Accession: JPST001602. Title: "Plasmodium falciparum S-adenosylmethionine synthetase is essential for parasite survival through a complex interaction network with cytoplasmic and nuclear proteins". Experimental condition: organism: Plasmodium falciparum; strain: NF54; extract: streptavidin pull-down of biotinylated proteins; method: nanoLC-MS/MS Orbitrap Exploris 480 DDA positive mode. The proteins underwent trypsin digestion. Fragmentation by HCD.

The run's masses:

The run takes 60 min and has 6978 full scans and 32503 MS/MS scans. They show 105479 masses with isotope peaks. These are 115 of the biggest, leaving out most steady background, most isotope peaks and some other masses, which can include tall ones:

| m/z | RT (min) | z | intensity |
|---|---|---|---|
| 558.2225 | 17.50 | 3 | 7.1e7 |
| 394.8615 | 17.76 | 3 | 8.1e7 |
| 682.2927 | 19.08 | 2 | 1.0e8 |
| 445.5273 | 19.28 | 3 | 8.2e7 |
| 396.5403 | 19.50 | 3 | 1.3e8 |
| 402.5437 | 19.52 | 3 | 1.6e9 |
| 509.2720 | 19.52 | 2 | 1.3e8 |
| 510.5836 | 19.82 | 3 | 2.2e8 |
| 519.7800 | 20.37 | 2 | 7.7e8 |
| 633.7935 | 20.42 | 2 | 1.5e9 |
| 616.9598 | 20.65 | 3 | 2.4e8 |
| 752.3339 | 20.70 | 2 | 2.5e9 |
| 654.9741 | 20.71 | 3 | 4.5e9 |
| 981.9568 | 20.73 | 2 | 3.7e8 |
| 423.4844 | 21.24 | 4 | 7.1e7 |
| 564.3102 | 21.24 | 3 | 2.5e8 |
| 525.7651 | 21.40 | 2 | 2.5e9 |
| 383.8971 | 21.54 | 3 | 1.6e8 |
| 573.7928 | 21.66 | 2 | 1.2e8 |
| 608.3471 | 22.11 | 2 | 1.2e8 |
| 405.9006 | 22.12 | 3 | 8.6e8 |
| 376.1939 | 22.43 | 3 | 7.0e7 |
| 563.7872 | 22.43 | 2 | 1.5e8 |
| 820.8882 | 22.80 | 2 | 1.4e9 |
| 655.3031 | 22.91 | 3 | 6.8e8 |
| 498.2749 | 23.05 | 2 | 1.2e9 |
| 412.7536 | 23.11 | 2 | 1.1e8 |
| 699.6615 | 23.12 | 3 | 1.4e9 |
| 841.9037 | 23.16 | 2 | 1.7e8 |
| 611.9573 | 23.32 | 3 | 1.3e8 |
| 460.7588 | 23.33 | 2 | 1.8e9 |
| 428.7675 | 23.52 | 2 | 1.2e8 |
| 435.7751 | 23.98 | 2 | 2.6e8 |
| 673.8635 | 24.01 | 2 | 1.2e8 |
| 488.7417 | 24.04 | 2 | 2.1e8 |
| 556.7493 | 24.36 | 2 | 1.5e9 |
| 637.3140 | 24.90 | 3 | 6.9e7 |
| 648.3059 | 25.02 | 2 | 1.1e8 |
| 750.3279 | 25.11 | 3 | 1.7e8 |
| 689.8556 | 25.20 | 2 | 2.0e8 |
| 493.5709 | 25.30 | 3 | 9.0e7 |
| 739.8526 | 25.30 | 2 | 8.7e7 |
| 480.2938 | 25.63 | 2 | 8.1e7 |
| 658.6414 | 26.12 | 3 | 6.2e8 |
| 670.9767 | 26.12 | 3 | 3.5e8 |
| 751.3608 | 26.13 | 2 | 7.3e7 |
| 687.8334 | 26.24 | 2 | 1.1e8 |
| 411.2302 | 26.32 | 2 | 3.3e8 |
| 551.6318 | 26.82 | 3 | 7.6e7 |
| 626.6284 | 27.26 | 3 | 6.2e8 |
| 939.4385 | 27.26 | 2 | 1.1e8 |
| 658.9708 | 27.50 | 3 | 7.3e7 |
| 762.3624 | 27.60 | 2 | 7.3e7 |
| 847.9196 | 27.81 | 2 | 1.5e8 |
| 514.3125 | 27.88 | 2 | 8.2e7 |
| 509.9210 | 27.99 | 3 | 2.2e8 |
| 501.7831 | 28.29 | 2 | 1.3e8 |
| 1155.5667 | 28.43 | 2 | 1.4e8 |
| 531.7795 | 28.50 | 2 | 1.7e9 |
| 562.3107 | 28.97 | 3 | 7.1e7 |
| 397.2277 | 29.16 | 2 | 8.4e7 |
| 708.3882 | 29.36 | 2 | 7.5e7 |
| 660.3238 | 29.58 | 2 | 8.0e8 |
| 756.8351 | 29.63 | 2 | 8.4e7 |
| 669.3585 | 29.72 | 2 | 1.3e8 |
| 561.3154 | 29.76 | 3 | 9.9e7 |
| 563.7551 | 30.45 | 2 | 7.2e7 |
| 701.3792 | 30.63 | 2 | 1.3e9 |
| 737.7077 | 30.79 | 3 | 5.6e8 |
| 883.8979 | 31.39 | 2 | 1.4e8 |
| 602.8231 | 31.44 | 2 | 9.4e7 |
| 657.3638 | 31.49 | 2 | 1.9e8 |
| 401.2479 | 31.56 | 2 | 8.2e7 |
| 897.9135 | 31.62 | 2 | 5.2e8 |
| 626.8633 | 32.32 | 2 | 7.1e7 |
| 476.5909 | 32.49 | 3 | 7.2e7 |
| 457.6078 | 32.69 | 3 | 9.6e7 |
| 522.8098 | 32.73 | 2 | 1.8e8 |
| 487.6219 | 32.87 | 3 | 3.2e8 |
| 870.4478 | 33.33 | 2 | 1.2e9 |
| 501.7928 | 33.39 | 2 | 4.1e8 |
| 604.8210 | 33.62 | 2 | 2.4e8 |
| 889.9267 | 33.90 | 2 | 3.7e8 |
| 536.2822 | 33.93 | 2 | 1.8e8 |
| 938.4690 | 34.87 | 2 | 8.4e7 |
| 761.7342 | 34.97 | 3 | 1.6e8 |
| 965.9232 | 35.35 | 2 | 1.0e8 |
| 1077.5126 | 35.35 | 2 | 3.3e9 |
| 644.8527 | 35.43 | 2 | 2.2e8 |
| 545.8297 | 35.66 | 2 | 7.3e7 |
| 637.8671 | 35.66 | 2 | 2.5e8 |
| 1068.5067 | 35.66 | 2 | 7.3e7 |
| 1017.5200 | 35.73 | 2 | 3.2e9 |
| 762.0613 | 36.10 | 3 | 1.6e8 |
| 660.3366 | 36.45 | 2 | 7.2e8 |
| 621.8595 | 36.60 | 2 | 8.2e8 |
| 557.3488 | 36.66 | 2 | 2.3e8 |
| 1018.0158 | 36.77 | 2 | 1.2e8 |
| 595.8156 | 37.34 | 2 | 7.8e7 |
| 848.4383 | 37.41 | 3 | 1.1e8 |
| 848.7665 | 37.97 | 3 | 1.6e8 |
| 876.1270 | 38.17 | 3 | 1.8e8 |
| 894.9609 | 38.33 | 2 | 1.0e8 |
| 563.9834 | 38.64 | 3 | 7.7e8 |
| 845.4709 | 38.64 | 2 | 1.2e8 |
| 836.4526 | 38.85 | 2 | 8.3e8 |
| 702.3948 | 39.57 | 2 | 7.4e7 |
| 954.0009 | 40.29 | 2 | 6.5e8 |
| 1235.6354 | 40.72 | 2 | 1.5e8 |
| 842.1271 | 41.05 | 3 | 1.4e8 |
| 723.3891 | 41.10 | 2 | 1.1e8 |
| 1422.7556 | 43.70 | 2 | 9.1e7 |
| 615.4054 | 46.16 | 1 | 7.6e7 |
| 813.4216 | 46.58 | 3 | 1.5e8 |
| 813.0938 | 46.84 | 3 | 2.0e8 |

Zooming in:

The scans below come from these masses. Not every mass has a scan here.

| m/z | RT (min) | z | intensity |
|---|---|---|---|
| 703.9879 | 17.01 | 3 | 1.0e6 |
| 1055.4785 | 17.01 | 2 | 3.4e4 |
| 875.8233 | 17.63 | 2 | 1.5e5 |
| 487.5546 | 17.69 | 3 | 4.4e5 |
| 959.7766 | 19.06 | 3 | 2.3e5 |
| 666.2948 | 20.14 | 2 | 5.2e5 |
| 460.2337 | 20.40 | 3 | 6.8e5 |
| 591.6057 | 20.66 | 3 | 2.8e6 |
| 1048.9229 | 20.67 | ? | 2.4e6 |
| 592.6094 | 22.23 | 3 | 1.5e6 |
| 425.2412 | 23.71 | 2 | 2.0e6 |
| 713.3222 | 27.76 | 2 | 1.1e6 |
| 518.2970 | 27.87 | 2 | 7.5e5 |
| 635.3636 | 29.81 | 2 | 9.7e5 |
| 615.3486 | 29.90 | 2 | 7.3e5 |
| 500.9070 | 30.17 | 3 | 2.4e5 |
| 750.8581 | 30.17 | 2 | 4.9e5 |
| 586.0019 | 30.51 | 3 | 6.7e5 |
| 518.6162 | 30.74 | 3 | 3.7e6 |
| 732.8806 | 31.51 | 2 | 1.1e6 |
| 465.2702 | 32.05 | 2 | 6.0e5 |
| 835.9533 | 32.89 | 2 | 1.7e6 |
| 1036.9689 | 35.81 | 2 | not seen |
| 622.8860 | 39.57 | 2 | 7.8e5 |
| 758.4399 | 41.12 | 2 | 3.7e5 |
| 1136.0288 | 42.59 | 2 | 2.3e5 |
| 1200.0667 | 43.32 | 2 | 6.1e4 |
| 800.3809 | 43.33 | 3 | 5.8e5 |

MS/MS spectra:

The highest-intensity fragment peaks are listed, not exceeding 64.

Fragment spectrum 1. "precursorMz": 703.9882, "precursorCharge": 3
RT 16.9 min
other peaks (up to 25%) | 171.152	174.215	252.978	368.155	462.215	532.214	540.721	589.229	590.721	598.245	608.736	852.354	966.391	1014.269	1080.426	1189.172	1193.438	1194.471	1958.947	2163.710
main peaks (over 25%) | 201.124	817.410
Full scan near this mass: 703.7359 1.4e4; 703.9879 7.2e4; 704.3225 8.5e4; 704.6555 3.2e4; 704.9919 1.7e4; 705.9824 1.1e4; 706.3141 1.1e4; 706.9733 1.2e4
Peptide candidates: {"DIQHNDENNNVINQGEEK": "very likely"}
Fragment assignments:
m/z 201.124: a(2)
m/z 462.215: y(4)
m/z 532.214: b(9)-NH3++
m/z 540.721: b(9)++
m/z 589.229: b(10)-NH3++
m/z 817.410: y(7)
m/z 852.354: b(7)
m/z 966.391: b(8)
m/z 1080.426: b(9)
m/z 1194.471: b(10)

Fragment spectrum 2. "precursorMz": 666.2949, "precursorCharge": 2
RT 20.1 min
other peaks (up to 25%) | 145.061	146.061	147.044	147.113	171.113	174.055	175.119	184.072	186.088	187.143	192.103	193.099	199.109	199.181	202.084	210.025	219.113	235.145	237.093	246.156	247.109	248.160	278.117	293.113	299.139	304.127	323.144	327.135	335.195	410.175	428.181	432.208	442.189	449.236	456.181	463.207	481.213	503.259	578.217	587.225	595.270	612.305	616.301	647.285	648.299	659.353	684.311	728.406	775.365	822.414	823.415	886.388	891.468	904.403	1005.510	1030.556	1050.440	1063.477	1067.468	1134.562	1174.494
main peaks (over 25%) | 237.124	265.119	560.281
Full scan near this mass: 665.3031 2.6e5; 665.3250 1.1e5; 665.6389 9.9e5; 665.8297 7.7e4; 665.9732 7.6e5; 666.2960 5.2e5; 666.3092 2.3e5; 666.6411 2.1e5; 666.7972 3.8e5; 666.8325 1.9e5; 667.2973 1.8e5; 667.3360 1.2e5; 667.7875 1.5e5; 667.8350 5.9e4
Peptide candidates: {"TYYEYYNSTK": "near certain"}
Fragment assignments:
m/z 147.113: y(1)
m/z 184.072: internal NS-H2O
m/z 202.084: internal NS
m/z 237.124: a(2)
m/z 247.109: b(2)-H2O
m/z 248.160: y(2)
m/z 265.119: b(2)
m/z 293.113: internal YE
m/z 299.139: internal YY-CO
m/z 327.135: internal YY
m/z 335.195: y(3)
m/z 410.175: b(3)-H2O
m/z 428.181: b(3)
m/z 432.208: y(4)-NH3
m/z 449.236: y(4)
m/z 456.181: internal YYE
m/z 595.270: y(5)-NH3
m/z 612.305: y(5)
m/z 775.365: y(6)
m/z 886.388: y(7)-H2O
m/z 904.403: y(7)
m/z 1050.440: y(8)-NH3
m/z 1067.468: y(8)
Looks chimeric with: TPENYPNAGLTR (2+, m/z 666.83): y(1) 175.119, b(2) 199.109, y(7) 728.406, y(8) 891.468, y(9) 1005.510, y(10) 1134.562

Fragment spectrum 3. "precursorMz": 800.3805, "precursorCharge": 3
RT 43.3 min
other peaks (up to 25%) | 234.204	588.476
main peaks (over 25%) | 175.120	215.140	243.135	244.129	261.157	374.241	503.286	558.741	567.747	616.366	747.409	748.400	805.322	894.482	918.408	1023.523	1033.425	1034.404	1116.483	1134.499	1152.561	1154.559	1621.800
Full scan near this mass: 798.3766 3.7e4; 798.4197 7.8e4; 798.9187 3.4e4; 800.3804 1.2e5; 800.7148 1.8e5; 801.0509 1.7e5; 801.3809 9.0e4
Peptide candidates: {"DSSKEEEIDTLEEFMLEINK": "near certain"}
Fragment assignments:
m/z 215.140: internal TL
m/z 243.135: internal EI
m/z 244.129: y(2)-NH3
m/z 261.157: y(2)
m/z 374.241: y(3)
m/z 503.286: y(4)
m/z 558.741: b(10)-H2O++
m/z 567.747: b(10)++
m/z 616.366: y(5)
m/z 747.409: y(6)
m/z 805.322: b(7)
m/z 894.482: y(7)
m/z 918.408: b(8)
m/z 1023.523: y(8)
m/z 1033.425: b(9)
m/z 1116.483: b(10)-H2O
m/z 1134.499: b(10)
m/z 1152.561: y(9)

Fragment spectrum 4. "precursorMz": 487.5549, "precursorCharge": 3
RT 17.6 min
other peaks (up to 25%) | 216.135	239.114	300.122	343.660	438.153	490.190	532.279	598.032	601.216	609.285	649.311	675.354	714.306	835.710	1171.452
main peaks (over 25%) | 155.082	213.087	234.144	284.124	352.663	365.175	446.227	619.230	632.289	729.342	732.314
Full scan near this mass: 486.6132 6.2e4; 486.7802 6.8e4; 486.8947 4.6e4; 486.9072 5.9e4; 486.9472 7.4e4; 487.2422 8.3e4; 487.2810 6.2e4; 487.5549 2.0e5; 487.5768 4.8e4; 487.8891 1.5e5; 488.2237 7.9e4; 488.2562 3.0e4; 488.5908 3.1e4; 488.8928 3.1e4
Peptide candidates: {"YGC[Carbamidomethyl]HTLPGEPDSK": "very likely"}
Fragment assignments:
m/z 155.082: internal PG
m/z 213.087: internal PD
m/z 216.135: y(2)-H2O
m/z 234.144: y(2)
m/z 239.114: internal HT
m/z 284.124: internal PGE
m/z 300.122: internal PDS
m/z 365.175: y(7)++
m/z 446.227: y(4)
m/z 601.216: b(5)-H2O
m/z 619.230: b(5)
m/z 632.289: y(6)
m/z 714.306: b(6)-H2O
m/z 729.342: y(7)
m/z 732.314: b(6)

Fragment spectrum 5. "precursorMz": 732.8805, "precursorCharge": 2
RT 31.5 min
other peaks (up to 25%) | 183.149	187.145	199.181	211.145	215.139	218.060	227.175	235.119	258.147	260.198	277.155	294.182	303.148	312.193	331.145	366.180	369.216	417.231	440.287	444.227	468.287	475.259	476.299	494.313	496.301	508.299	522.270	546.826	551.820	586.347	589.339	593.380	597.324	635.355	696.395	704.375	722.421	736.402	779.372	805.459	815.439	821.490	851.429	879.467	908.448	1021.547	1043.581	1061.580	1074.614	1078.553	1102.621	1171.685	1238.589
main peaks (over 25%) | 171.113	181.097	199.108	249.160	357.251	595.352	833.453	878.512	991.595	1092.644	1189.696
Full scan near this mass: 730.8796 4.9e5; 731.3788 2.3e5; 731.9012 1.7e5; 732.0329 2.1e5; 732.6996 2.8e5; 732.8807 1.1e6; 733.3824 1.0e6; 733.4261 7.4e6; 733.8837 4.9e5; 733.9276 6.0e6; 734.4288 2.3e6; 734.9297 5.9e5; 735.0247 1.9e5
Peptide candidates: {"ILC[Carbamidomethyl]GLGFDSNLQK": "very likely"}
Fragment assignments:
m/z 199.181: a(2)
m/z 227.175: b(2)
m/z 258.147: y(2)-NH3
m/z 444.227: b(4)
m/z 589.339: y(5)
m/z 851.429: y(7)
m/z 908.448: y(8)
m/z 1021.547: y(9)
m/z 1078.553: y(10)
m/z 1238.589: y(11)
Looks chimeric with: YIPTLGVEVHPLK (2+, m/z 733.43): y(2) 260.198, b(2) 277.155, y(3) 357.251, b(4) 475.259, y(4) 494.313, y(5) 593.380, y(6) 722.421, y(7) 821.490, y(8) 878.512, y(9) 991.595, y(10) 1092.644, y(11) 1189.696

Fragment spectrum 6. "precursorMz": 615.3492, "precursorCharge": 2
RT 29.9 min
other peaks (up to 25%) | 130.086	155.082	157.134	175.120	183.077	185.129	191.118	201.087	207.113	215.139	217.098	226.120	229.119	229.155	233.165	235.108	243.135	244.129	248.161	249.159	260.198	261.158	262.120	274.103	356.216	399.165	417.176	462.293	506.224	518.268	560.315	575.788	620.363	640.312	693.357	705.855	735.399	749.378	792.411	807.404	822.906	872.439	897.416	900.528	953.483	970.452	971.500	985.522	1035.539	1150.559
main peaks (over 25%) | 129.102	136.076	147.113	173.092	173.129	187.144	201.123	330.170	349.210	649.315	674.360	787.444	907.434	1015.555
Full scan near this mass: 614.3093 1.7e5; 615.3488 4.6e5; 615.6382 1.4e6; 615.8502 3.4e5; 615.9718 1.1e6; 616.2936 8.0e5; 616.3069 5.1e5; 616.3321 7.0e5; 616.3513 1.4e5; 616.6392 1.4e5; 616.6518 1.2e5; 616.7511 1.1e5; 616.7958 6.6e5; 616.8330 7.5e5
Peptide candidates: {"TIDILNQSGIR": "near certain"}
Fragment assignments:
m/z 175.120: y(1)
m/z 187.144: a(2)
m/z 215.139: b(2)
m/z 330.170: b(3)
m/z 560.315: y(5)
m/z 674.360: y(6)
m/z 787.444: y(7)
m/z 900.528: y(8)
m/z 1015.555: y(9)
Looks chimeric with: EAFSLFDKDGDGTITTK (3+, m/z 615.64): y(1) 147.113, b(2) 201.087, y(2) 248.161, y(3) 349.210, y(4) 462.293, y(6) 620.363, y(8) 792.411, y(9) 907.434, y(10) 1035.539, y(11) 1150.559

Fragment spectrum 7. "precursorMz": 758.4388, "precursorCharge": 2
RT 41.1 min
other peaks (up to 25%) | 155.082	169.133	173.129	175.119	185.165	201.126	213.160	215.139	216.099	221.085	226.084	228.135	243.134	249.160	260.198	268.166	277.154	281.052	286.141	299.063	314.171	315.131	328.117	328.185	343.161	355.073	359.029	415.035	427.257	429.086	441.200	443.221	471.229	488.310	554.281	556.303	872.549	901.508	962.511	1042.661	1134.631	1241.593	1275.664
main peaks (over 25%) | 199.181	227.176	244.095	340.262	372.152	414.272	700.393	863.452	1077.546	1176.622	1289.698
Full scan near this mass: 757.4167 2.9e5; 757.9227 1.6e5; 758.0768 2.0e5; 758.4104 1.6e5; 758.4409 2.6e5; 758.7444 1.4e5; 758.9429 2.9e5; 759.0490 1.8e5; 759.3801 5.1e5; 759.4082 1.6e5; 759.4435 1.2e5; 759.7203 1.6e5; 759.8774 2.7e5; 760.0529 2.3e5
Peptide candidates: {"LILVDVYPDDLIK": "near certain"}
Fragment assignments:
m/z 185.165: internal LV-CO
m/z 199.181: a(2)
m/z 213.160: internal LV
m/z 227.176: b(2)
m/z 260.198: y(2)
m/z 314.171: internal VDV
m/z 328.117: internal PDD
m/z 328.185: internal LVD
m/z 340.262: b(3)
m/z 427.257: internal LVDV
m/z 441.200: internal PDDL
m/z 488.310: y(4)
m/z 554.281: internal PDDLI
m/z 700.393: y(6)
m/z 863.452: y(7)
m/z 962.511: y(8)
m/z 1077.546: y(9)
m/z 1176.622: y(10)
m/z 1289.698: y(11)

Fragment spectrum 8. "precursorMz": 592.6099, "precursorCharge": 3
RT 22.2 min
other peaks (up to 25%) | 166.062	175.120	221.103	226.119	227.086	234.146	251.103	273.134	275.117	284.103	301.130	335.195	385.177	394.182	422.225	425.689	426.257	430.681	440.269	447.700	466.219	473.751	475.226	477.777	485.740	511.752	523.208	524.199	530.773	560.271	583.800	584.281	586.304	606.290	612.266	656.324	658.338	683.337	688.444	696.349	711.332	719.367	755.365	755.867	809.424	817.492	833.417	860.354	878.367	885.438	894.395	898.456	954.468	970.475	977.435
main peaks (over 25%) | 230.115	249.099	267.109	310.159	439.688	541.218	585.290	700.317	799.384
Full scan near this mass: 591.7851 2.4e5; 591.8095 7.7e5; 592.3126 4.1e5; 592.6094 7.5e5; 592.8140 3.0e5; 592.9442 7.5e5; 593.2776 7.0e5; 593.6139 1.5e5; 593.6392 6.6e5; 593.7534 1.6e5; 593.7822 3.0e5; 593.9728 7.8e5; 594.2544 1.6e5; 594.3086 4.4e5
Peptide candidates: {"EHPC[Carbamidomethyl]K[Biotin]VVDYSTSK": "very likely"}
Fragment assignments:
m/z 234.146: y(2)
m/z 249.099: b(2)-H2O
m/z 267.109: b(2)
m/z 335.195: y(3)
m/z 422.225: y(4)
m/z 430.681: b(5)-H2O++
m/z 439.688: b(5)++
m/z 524.199: b(4)
m/z 585.290: y(5)
m/z 612.266: internal PC[Carbamidomethyl]K[Biotin]
m/z 700.317: y(6)
m/z 711.332: internal PC[Carbamidomethyl]K[Biotin]V
m/z 755.365: y(11)++
m/z 755.867: y(11)++ 13C
m/z 799.384: y(7)
m/z 860.354: b(5)-H2O
m/z 878.367: b(5)
m/z 898.456: y(8)
m/z 977.435: b(6)

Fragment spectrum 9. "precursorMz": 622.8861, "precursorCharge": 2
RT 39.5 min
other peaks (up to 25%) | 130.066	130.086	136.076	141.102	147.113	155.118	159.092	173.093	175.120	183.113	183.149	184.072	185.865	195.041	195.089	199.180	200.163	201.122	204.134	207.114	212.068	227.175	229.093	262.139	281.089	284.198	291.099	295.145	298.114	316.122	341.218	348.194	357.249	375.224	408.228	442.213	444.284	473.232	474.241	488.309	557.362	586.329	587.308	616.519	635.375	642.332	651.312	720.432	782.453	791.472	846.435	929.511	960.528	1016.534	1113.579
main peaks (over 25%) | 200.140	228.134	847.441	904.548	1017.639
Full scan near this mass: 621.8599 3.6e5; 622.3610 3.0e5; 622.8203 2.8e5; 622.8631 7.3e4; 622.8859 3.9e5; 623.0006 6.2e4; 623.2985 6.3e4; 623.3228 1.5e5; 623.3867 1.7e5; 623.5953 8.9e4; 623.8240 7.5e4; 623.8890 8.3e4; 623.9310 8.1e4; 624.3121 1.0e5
Peptide candidates: {"NIIIAYLSPIK": "near certain"}
Fragment assignments:
m/z 130.086: y(1)-NH3
m/z 136.076: imm Y
m/z 147.113: y(1)
m/z 183.113: internal LS-H2O
m/z 199.180: internal II-CO
m/z 200.140: a(2)
m/z 201.122: internal LS
m/z 227.175: internal II
m/z 228.134: b(2)
m/z 341.218: b(3)
m/z 348.194: internal IAY
m/z 357.249: y(3)
m/z 444.284: y(4)
m/z 557.362: y(5)
m/z 720.432: y(6)
m/z 791.472: y(7)
m/z 904.548: y(8)
m/z 1017.639: y(9)
Looks chimeric with: NNSFFFLIDK (2+, m/z 622.82): b(2) 229.093, y(2) 262.139, y(3) 375.224, y(4) 488.309, y(5) 635.375, y(7) 929.511

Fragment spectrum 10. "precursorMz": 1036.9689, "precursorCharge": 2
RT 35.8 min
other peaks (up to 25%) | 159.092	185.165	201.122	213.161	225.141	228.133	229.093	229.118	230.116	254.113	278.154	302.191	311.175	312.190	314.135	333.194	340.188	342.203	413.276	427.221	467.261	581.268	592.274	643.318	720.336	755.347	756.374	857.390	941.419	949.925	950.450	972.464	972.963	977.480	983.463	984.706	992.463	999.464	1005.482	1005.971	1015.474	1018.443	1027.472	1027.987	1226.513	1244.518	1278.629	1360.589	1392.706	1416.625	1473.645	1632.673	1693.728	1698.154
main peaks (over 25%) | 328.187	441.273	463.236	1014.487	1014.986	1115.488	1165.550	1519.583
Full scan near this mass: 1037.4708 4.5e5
Peptide candidates: {"VLDLIC[Carbamidomethyl]DESSWYEGQMK": "near certain"}
Fragment assignments:
m/z 159.092: imm W
m/z 185.165: a(2)
m/z 213.161: b(2)
m/z 278.154: y(2)
m/z 328.187: b(3)
m/z 342.203: internal LDL
m/z 413.276: a(4)
m/z 441.273: b(4)
m/z 463.236: y(4)
m/z 592.274: y(5)
m/z 755.347: y(6)
m/z 941.419: y(7)
m/z 1027.472: b(9)-H2O
m/z 1115.488: y(9)
m/z 1226.513: y(10)-H2O
m/z 1244.518: y(10)
m/z 1519.583: y(12)
m/z 1632.673: y(13)

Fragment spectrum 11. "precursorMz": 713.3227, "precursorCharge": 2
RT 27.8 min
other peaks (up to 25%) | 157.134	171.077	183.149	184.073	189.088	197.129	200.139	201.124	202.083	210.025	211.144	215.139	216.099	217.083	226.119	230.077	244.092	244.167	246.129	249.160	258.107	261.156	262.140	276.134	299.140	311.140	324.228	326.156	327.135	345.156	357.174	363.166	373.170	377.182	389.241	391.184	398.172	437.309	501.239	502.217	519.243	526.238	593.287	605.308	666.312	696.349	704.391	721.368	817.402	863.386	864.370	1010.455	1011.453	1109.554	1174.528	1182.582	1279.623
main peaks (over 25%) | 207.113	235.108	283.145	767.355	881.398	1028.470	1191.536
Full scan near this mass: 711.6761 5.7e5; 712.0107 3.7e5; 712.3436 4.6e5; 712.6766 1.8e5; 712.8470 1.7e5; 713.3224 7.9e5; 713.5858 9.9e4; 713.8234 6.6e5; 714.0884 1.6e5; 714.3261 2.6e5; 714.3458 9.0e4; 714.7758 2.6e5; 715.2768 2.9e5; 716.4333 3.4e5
Peptide candidates: {"AYYFNTFQEDK": "near certain"}
Fragment assignments:
m/z 207.113: a(2)
m/z 216.099: internal NT
m/z 235.108: b(2)
m/z 258.107: internal QE
m/z 262.140: y(2)
m/z 276.134: internal FQ
m/z 283.145: internal YF-CO
m/z 299.140: internal YY-CO
m/z 311.140: internal YF
m/z 327.135: internal YY
m/z 345.156: internal FNT-H2O
m/z 363.166: internal FNT
m/z 373.170: y(3)-H2O
m/z 377.182: internal TFQ
m/z 391.184: y(3)
m/z 398.172: b(3)
m/z 502.217: y(4)-NH3
m/z 519.243: y(4)
m/z 666.312: y(5)
m/z 767.355: y(6)
m/z 863.386: y(7)-H2O
m/z 864.370: y(7)-NH3
m/z 881.398: y(7)
m/z 1010.455: y(8)-H2O
m/z 1011.453: y(8)-NH3
m/z 1028.470: y(8)
m/z 1191.536: y(9)

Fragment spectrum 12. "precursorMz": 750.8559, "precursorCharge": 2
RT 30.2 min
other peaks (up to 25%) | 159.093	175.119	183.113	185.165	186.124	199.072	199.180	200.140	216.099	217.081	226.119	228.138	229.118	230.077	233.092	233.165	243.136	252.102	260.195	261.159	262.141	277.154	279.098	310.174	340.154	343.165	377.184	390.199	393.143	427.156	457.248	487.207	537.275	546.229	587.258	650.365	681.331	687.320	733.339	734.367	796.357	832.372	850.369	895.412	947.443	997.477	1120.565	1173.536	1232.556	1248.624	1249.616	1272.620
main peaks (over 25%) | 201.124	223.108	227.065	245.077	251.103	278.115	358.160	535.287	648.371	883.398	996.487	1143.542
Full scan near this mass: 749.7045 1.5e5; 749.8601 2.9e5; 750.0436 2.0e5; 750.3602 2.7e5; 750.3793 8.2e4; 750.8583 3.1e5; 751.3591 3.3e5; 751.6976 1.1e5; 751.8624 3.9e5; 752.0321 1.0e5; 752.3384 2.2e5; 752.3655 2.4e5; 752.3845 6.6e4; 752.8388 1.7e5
Peptide candidates: {"EDLFLSDSHFYK": "near certain"}
Fragment assignments:
m/z 217.081: a(2)
m/z 227.065: b(2)-H2O
m/z 245.077: b(2)
m/z 310.174: y(2)
m/z 340.154: b(3)-H2O
m/z 358.160: b(3)
m/z 427.156: internal SDSH
m/z 457.248: y(3)
m/z 587.258: b(10)-H2O++
m/z 681.331: y(5)
m/z 796.357: y(6)
m/z 883.398: y(7)
m/z 996.487: y(8)
m/z 1143.542: y(9)
m/z 1173.536: b(10)-H2O

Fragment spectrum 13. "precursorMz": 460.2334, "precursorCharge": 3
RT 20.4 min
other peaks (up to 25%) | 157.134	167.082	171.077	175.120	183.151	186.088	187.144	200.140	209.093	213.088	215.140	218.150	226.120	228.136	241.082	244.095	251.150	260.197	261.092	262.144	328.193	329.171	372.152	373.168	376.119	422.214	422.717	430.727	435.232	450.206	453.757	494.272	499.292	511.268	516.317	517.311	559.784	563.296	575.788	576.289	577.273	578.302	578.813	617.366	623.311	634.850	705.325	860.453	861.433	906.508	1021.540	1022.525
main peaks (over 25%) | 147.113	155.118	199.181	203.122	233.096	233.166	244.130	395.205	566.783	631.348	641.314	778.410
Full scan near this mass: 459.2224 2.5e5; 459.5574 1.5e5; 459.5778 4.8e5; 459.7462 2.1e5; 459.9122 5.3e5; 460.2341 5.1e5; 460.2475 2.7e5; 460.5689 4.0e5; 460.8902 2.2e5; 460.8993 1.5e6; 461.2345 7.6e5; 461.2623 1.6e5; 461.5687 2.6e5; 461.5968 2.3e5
Peptide candidates: no peptide assigned

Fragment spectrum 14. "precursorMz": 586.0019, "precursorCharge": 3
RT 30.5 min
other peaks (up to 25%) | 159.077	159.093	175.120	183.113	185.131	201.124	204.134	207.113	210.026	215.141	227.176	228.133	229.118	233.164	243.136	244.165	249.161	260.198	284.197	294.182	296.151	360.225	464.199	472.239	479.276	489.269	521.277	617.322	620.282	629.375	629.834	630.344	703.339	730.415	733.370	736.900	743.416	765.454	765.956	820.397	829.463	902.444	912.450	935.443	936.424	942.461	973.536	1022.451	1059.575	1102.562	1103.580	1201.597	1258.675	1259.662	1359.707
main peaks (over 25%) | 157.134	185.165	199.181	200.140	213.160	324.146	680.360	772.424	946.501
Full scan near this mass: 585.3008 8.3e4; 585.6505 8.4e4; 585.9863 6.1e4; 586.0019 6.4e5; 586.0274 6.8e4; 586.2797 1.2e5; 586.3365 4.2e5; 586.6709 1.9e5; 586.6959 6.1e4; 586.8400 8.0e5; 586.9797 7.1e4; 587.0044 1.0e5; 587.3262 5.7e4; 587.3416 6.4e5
Peptide candidates: {"VLAITGVEDKLQEGVGK": "near certain"}
Fragment assignments:
m/z 185.165: a(2)
m/z 204.134: y(2)
m/z 213.160: b(2)
m/z 284.197: b(3)
m/z 360.225: y(4)
m/z 472.239: y(5)-NH3
m/z 489.269: y(5)
m/z 617.322: y(6)
m/z 629.834: y(12)++
m/z 680.360: y(13)++
m/z 730.415: y(7)
m/z 736.900: y(14)++
m/z 765.454: b(8)-H2O
m/z 772.424: y(15)++
m/z 973.536: y(9)
m/z 1102.562: y(10)
m/z 1258.675: y(12)
m/z 1359.707: y(13)

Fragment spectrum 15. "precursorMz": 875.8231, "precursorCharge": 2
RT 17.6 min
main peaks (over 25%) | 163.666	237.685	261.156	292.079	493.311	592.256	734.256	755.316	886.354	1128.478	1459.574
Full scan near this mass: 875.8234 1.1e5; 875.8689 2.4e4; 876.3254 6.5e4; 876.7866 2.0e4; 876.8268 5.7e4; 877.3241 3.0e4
Peptide candidates: {"MC[Carbamidomethyl]DDTNQMYDDTNK": "very likely"}
Fragment assignments:
m/z 261.156: y(2)
m/z 292.079: b(2)
m/z 592.256: y(5)
m/z 755.316: y(6)
m/z 886.354: y(7)
m/z 1128.478: y(9)
m/z 1459.574: y(12)

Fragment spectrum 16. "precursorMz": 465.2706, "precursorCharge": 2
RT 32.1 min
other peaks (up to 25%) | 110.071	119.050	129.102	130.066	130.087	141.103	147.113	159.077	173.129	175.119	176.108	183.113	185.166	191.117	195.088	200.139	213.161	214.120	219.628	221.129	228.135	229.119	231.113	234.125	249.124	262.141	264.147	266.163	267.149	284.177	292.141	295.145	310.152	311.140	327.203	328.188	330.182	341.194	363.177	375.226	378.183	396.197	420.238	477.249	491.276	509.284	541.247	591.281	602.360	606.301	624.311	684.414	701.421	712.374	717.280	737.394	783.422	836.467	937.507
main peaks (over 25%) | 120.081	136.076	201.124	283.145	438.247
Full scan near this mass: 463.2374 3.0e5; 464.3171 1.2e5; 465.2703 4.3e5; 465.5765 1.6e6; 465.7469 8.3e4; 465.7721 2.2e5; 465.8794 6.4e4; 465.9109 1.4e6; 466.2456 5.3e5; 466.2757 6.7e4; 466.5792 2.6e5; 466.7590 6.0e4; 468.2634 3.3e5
Peptide candidates: {"DLVNILDK": "near certain"}
Fragment assignments:
m/z 129.102: y(1)-H2O
m/z 130.087: y(1)-NH3
m/z 147.113: y(1)
m/z 201.124: a(2)
m/z 229.119: b(2)
m/z 262.141: y(2)
m/z 328.188: b(3)
m/z 375.226: y(3)
m/z 602.360: y(5)
m/z 701.421: y(6)
m/z 783.422: b(7)
Looks chimeric with: YFFTVIDAPGHK (3+, m/z 465.58): b(2) 311.140, y(3) 341.194, y(4) 438.247, y(5) 509.284, y(6) 624.311, y(7) 737.394, y(8) 836.467

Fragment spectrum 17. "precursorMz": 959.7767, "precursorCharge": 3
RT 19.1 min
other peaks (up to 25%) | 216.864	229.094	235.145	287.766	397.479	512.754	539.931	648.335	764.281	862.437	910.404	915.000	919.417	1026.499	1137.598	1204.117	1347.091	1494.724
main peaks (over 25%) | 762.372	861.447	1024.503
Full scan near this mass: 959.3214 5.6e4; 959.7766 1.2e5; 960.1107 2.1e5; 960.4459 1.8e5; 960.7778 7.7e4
Peptide candidates: {"SVGNNNNNNINNNENNIYVNESEKR": "very likely"}
Fragment assignments:
m/z 229.094: internal NN
m/z 512.754: y(8)++
m/z 648.335: y(5)
m/z 762.372: y(6)
m/z 861.447: y(7)
m/z 910.404: y(15)-NH3++
m/z 1024.503: y(8)
m/z 1137.598: y(9)
m/z 1494.724: y(12)

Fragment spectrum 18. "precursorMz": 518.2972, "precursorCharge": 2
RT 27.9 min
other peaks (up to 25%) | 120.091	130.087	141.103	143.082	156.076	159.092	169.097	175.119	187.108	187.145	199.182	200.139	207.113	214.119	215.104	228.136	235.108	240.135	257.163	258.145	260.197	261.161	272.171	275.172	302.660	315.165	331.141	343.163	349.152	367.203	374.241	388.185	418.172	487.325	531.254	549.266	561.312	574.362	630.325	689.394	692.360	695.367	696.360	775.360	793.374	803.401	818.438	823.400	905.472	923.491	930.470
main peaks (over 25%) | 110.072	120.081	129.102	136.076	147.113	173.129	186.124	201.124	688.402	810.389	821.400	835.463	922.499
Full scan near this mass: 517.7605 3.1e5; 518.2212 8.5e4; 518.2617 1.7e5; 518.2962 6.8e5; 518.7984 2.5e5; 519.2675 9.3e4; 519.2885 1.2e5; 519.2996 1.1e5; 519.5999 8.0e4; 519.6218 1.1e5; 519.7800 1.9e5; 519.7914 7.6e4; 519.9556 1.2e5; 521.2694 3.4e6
Peptide candidates: {"ISFNSIVQK": "near certain"}
Fragment assignments:
m/z 120.081: imm F
m/z 129.102: y(1)-H2O
m/z 130.087: y(1)-NH3
m/z 147.113: y(1)
m/z 173.129: a(2)
m/z 200.139: internal VQ-CO
m/z 201.124: b(2)
m/z 207.113: internal SF-CO
m/z 228.136: internal VQ
m/z 235.108: internal SF
m/z 257.163: y(2)-H2O
m/z 258.145: y(2)-NH3
m/z 275.172: y(2)
m/z 315.165: internal NSI
m/z 331.141: internal SFN-H2O
m/z 349.152: internal SFN
m/z 374.241: y(3)
m/z 487.325: y(4)
m/z 531.254: b(5)-H2O
m/z 549.266: b(5)
m/z 574.362: y(5)
m/z 688.402: y(6)
m/z 818.438: y(7)-NH3
m/z 835.463: y(7)
m/z 905.472: y(8)-NH3
m/z 922.499: y(8)

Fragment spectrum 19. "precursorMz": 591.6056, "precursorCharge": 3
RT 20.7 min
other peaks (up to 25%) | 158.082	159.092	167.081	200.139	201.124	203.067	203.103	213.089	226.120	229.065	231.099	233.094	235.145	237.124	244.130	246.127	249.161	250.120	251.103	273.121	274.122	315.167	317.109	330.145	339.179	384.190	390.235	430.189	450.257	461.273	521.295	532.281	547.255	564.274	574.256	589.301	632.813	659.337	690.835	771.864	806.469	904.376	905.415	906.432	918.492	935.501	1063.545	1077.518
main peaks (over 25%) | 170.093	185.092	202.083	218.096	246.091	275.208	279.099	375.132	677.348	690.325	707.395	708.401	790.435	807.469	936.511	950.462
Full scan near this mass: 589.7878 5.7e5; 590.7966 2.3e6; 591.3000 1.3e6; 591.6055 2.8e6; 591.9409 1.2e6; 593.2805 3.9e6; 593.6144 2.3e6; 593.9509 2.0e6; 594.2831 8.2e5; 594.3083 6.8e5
Peptide candidates: {"ETYDSNLC[Carbamidomethyl]ISEADKK": "near certain"}
Fragment assignments:
m/z 203.103: a(2)
m/z 213.089: b(2)-H2O
m/z 231.099: b(2)
m/z 275.208: y(2)
m/z 315.167: internal SNL
m/z 317.109: internal DSN
m/z 339.179: y(6)++
m/z 390.235: y(3)
m/z 461.273: y(4)
m/z 532.281: y(9)++
m/z 589.301: y(10)++
m/z 632.813: y(11)++
m/z 659.337: y(6)-H2O
m/z 677.348: y(6)
m/z 690.325: y(12)++
m/z 771.864: y(13)++
m/z 790.435: y(7)
m/z 950.462: y(8)
m/z 1063.545: y(9)
Looks chimeric with: NMEVSVATTTK (2+, m/z 590.80): b(2) 246.091, b(3) 375.132, y(4) 450.257, y(5) 521.295, y(7) 707.395, y(8) 806.469, y(9) 935.501

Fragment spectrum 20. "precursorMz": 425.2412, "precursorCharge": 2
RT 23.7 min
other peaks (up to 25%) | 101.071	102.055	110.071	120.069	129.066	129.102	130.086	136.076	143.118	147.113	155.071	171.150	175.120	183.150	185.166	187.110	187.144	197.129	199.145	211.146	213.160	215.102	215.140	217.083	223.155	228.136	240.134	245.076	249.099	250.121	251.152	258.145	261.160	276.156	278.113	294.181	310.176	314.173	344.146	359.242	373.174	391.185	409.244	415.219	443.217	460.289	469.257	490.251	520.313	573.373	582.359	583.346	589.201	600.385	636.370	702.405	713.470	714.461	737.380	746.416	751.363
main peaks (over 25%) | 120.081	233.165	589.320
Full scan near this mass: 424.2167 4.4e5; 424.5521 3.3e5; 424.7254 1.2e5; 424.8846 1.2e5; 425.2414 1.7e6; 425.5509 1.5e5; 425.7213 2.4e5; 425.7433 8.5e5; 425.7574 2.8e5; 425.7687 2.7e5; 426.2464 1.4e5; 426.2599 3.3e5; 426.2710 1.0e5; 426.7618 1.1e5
Peptide candidates: {"FIVVDEK": "near certain"}
Fragment assignments:
m/z 102.055: imm E
m/z 120.081: imm F
m/z 129.102: y(1)-H2O
m/z 130.086: y(1)-NH3
m/z 147.113: y(1)
m/z 171.150: internal VV-CO
m/z 185.166: internal IV-CO
m/z 187.110: internal VD-CO
m/z 199.145: internal VV
m/z 213.160: internal IV
m/z 215.102: internal VD
m/z 217.083: internal DE-CO
m/z 233.165: a(2)
m/z 245.076: internal DE
m/z 258.145: y(2)-H2O
m/z 261.160: b(2)
m/z 276.156: y(2)
m/z 314.173: internal VVD
m/z 344.146: internal VDE
m/z 373.174: y(3)-H2O
m/z 391.185: y(3)
m/z 443.217: internal VVDE
m/z 490.251: y(4)
m/z 589.320: y(5)
m/z 702.405: y(6)

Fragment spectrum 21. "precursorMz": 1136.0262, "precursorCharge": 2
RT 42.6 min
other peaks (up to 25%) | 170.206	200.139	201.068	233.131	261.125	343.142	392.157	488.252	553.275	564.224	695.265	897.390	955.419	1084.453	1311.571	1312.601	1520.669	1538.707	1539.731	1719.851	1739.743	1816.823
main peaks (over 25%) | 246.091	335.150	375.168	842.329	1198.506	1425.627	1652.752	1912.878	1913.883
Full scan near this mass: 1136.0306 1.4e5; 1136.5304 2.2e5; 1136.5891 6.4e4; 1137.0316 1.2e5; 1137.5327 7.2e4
Peptide candidates: {"MNIPYNINLNEIFMNDC[Carbamidomethyl]R": "near certain"}
Fragment assignments:
m/z 233.131: internal PY-CO
m/z 246.091: b(2)
m/z 261.125: internal PY
m/z 335.150: y(2)
m/z 375.168: internal PYN
m/z 488.252: internal NIPY
m/z 564.224: y(4)
m/z 695.265: y(5)
m/z 842.329: y(6)
m/z 955.419: y(7)
m/z 1084.453: y(8)
m/z 1198.506: y(9)
m/z 1311.571: y(10)
m/z 1425.627: y(11)
m/z 1520.669: y(12)-H2O
m/z 1538.707: y(12)
m/z 1652.752: y(13)
m/z 1912.878: y(15)
m/z 1913.883: y(15) 13C

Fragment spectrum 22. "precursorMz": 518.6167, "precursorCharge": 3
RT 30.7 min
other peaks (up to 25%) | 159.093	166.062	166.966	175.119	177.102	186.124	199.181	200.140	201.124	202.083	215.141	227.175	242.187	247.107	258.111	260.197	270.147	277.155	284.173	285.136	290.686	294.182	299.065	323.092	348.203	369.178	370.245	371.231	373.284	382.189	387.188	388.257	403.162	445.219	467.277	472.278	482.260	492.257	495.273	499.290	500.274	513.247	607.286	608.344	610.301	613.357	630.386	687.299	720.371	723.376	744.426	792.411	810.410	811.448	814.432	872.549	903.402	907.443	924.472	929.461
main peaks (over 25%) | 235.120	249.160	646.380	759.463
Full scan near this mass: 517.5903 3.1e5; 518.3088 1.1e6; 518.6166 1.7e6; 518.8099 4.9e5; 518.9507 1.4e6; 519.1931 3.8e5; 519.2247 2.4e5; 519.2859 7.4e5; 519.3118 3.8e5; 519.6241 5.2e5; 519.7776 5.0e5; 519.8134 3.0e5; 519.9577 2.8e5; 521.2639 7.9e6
Peptide candidates: {"LPHFIDSNLEQIK": "near certain"}
Fragment assignments:
m/z 242.187: y(2)-H2O
m/z 260.197: y(2)
m/z 348.203: b(3)
m/z 370.245: y(3)-H2O
m/z 371.231: y(3)-NH3
m/z 382.189: internal PHF
m/z 388.257: y(3)
m/z 467.277: a(4)
m/z 495.273: b(4)
m/z 499.290: y(4)-H2O
m/z 500.274: y(4)-NH3
m/z 513.247: internal HFID
m/z 608.344: b(5)
m/z 610.301: internal PHFID
m/z 613.357: y(5)-NH3
m/z 630.386: y(5)
m/z 723.376: b(6)
m/z 744.426: y(6)
m/z 792.411: b(7)-H2O
m/z 810.410: b(7)
m/z 814.432: y(7)-NH3
m/z 907.443: b(8)-NH3
m/z 924.472: b(8)
m/z 929.461: y(8)-NH3

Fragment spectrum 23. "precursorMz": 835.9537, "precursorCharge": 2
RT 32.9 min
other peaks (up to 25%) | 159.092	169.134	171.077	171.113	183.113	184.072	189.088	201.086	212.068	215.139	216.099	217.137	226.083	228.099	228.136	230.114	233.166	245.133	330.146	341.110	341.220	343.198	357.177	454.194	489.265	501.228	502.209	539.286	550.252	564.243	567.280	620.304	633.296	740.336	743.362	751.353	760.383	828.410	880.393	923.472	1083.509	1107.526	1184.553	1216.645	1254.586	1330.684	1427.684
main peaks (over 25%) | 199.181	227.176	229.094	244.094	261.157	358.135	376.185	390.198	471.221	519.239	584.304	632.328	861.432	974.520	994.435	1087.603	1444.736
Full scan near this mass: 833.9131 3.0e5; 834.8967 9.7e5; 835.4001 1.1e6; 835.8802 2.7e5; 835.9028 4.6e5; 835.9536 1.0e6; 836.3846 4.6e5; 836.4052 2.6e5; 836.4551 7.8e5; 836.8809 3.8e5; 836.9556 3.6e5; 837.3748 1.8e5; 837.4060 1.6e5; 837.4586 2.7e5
Peptide candidates: {"IINNEIITQLENEK": "near certain"}
Fragment assignments:
m/z 199.181: a(2)
m/z 215.139: internal IT
m/z 216.099: internal NE-CO
m/z 226.083: internal NE-H2O
m/z 227.176: b(2)
m/z 228.136: internal IN
m/z 229.094: internal NN
m/z 230.114: internal TQ
m/z 244.094: internal NE
m/z 341.220: b(3)
m/z 343.198: internal ITQ
m/z 357.177: internal NEI
m/z 358.135: internal NNE
m/z 390.198: y(3)
m/z 471.221: internal INNE
m/z 501.228: y(4)-H2O
m/z 502.209: y(4)-NH3
m/z 519.239: y(4)
m/z 567.280: b(5)-NH3
m/z 584.304: b(5)
m/z 632.328: y(5)
m/z 743.362: y(6)-NH3
m/z 760.383: y(6)
m/z 861.432: y(7)
m/z 974.520: y(8)
m/z 1087.603: y(9)
m/z 1216.645: y(10)
m/z 1330.684: y(11)
m/z 1444.736: y(12)
Looks chimeric with: STNNFINEMMIDNK (2+, m/z 835.88): b(2) 189.088, y(2) 261.157, y(3) 376.185, y(4) 489.265, b(5) 564.243, y(5) 620.304, y(6) 751.353, y(7) 880.393, y(8) 994.435, y(9) 1107.526, y(10) 1254.586

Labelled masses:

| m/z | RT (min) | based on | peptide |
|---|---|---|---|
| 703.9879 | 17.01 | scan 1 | DIQHNDENNNVINQGEEK |
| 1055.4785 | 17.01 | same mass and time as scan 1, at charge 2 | DIQHNDENNNVINQGEEK |
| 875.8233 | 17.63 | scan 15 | MC[Carbamidomethyl]DDTNQMYDDTNK |
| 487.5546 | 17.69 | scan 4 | YGC[Carbamidomethyl]HTLPGEPDSK |
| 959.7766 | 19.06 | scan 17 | SVGNNNNNNINNNENNIYVNESEKR |
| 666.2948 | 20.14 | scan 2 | TYYEYYNSTK |
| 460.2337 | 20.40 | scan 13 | unlabelled |
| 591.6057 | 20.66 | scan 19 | ETYDSNLC[Carbamidomethyl]ISEADKK |
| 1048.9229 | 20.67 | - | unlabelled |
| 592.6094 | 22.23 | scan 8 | EHPC[Carbamidomethyl]K[Biotin]VVDYSTSK |
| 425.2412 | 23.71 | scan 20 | FIVVDEK |
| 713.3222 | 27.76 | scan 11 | AYYFNTFQEDK |
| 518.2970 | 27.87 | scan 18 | ISFNSIVQK |
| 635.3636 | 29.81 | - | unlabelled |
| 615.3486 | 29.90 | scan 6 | TIDILNQSGIR |
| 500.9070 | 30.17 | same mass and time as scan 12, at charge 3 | EDLFLSDSHFYK |
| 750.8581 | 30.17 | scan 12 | EDLFLSDSHFYK |
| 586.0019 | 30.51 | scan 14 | VLAITGVEDKLQEGVGK |
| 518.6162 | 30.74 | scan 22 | LPHFIDSNLEQIK |
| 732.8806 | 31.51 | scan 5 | ILC[Carbamidomethyl]GLGFDSNLQK |
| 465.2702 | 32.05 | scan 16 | DLVNILDK |
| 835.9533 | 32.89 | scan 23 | IINNEIITQLENEK |
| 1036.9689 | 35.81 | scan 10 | VLDLIC[Carbamidomethyl]DESSWYEGQMK |
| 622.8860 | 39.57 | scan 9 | NIIIAYLSPIK |
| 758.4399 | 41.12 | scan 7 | LILVDVYPDDLIK |
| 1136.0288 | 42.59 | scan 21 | MNIPYNINLNEIFMNDC[Carbamidomethyl]R |
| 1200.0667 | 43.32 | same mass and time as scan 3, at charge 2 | DSSKEEEIDTLEEFMLEINK |
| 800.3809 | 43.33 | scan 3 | DSSKEEEIDTLEEFMLEINK |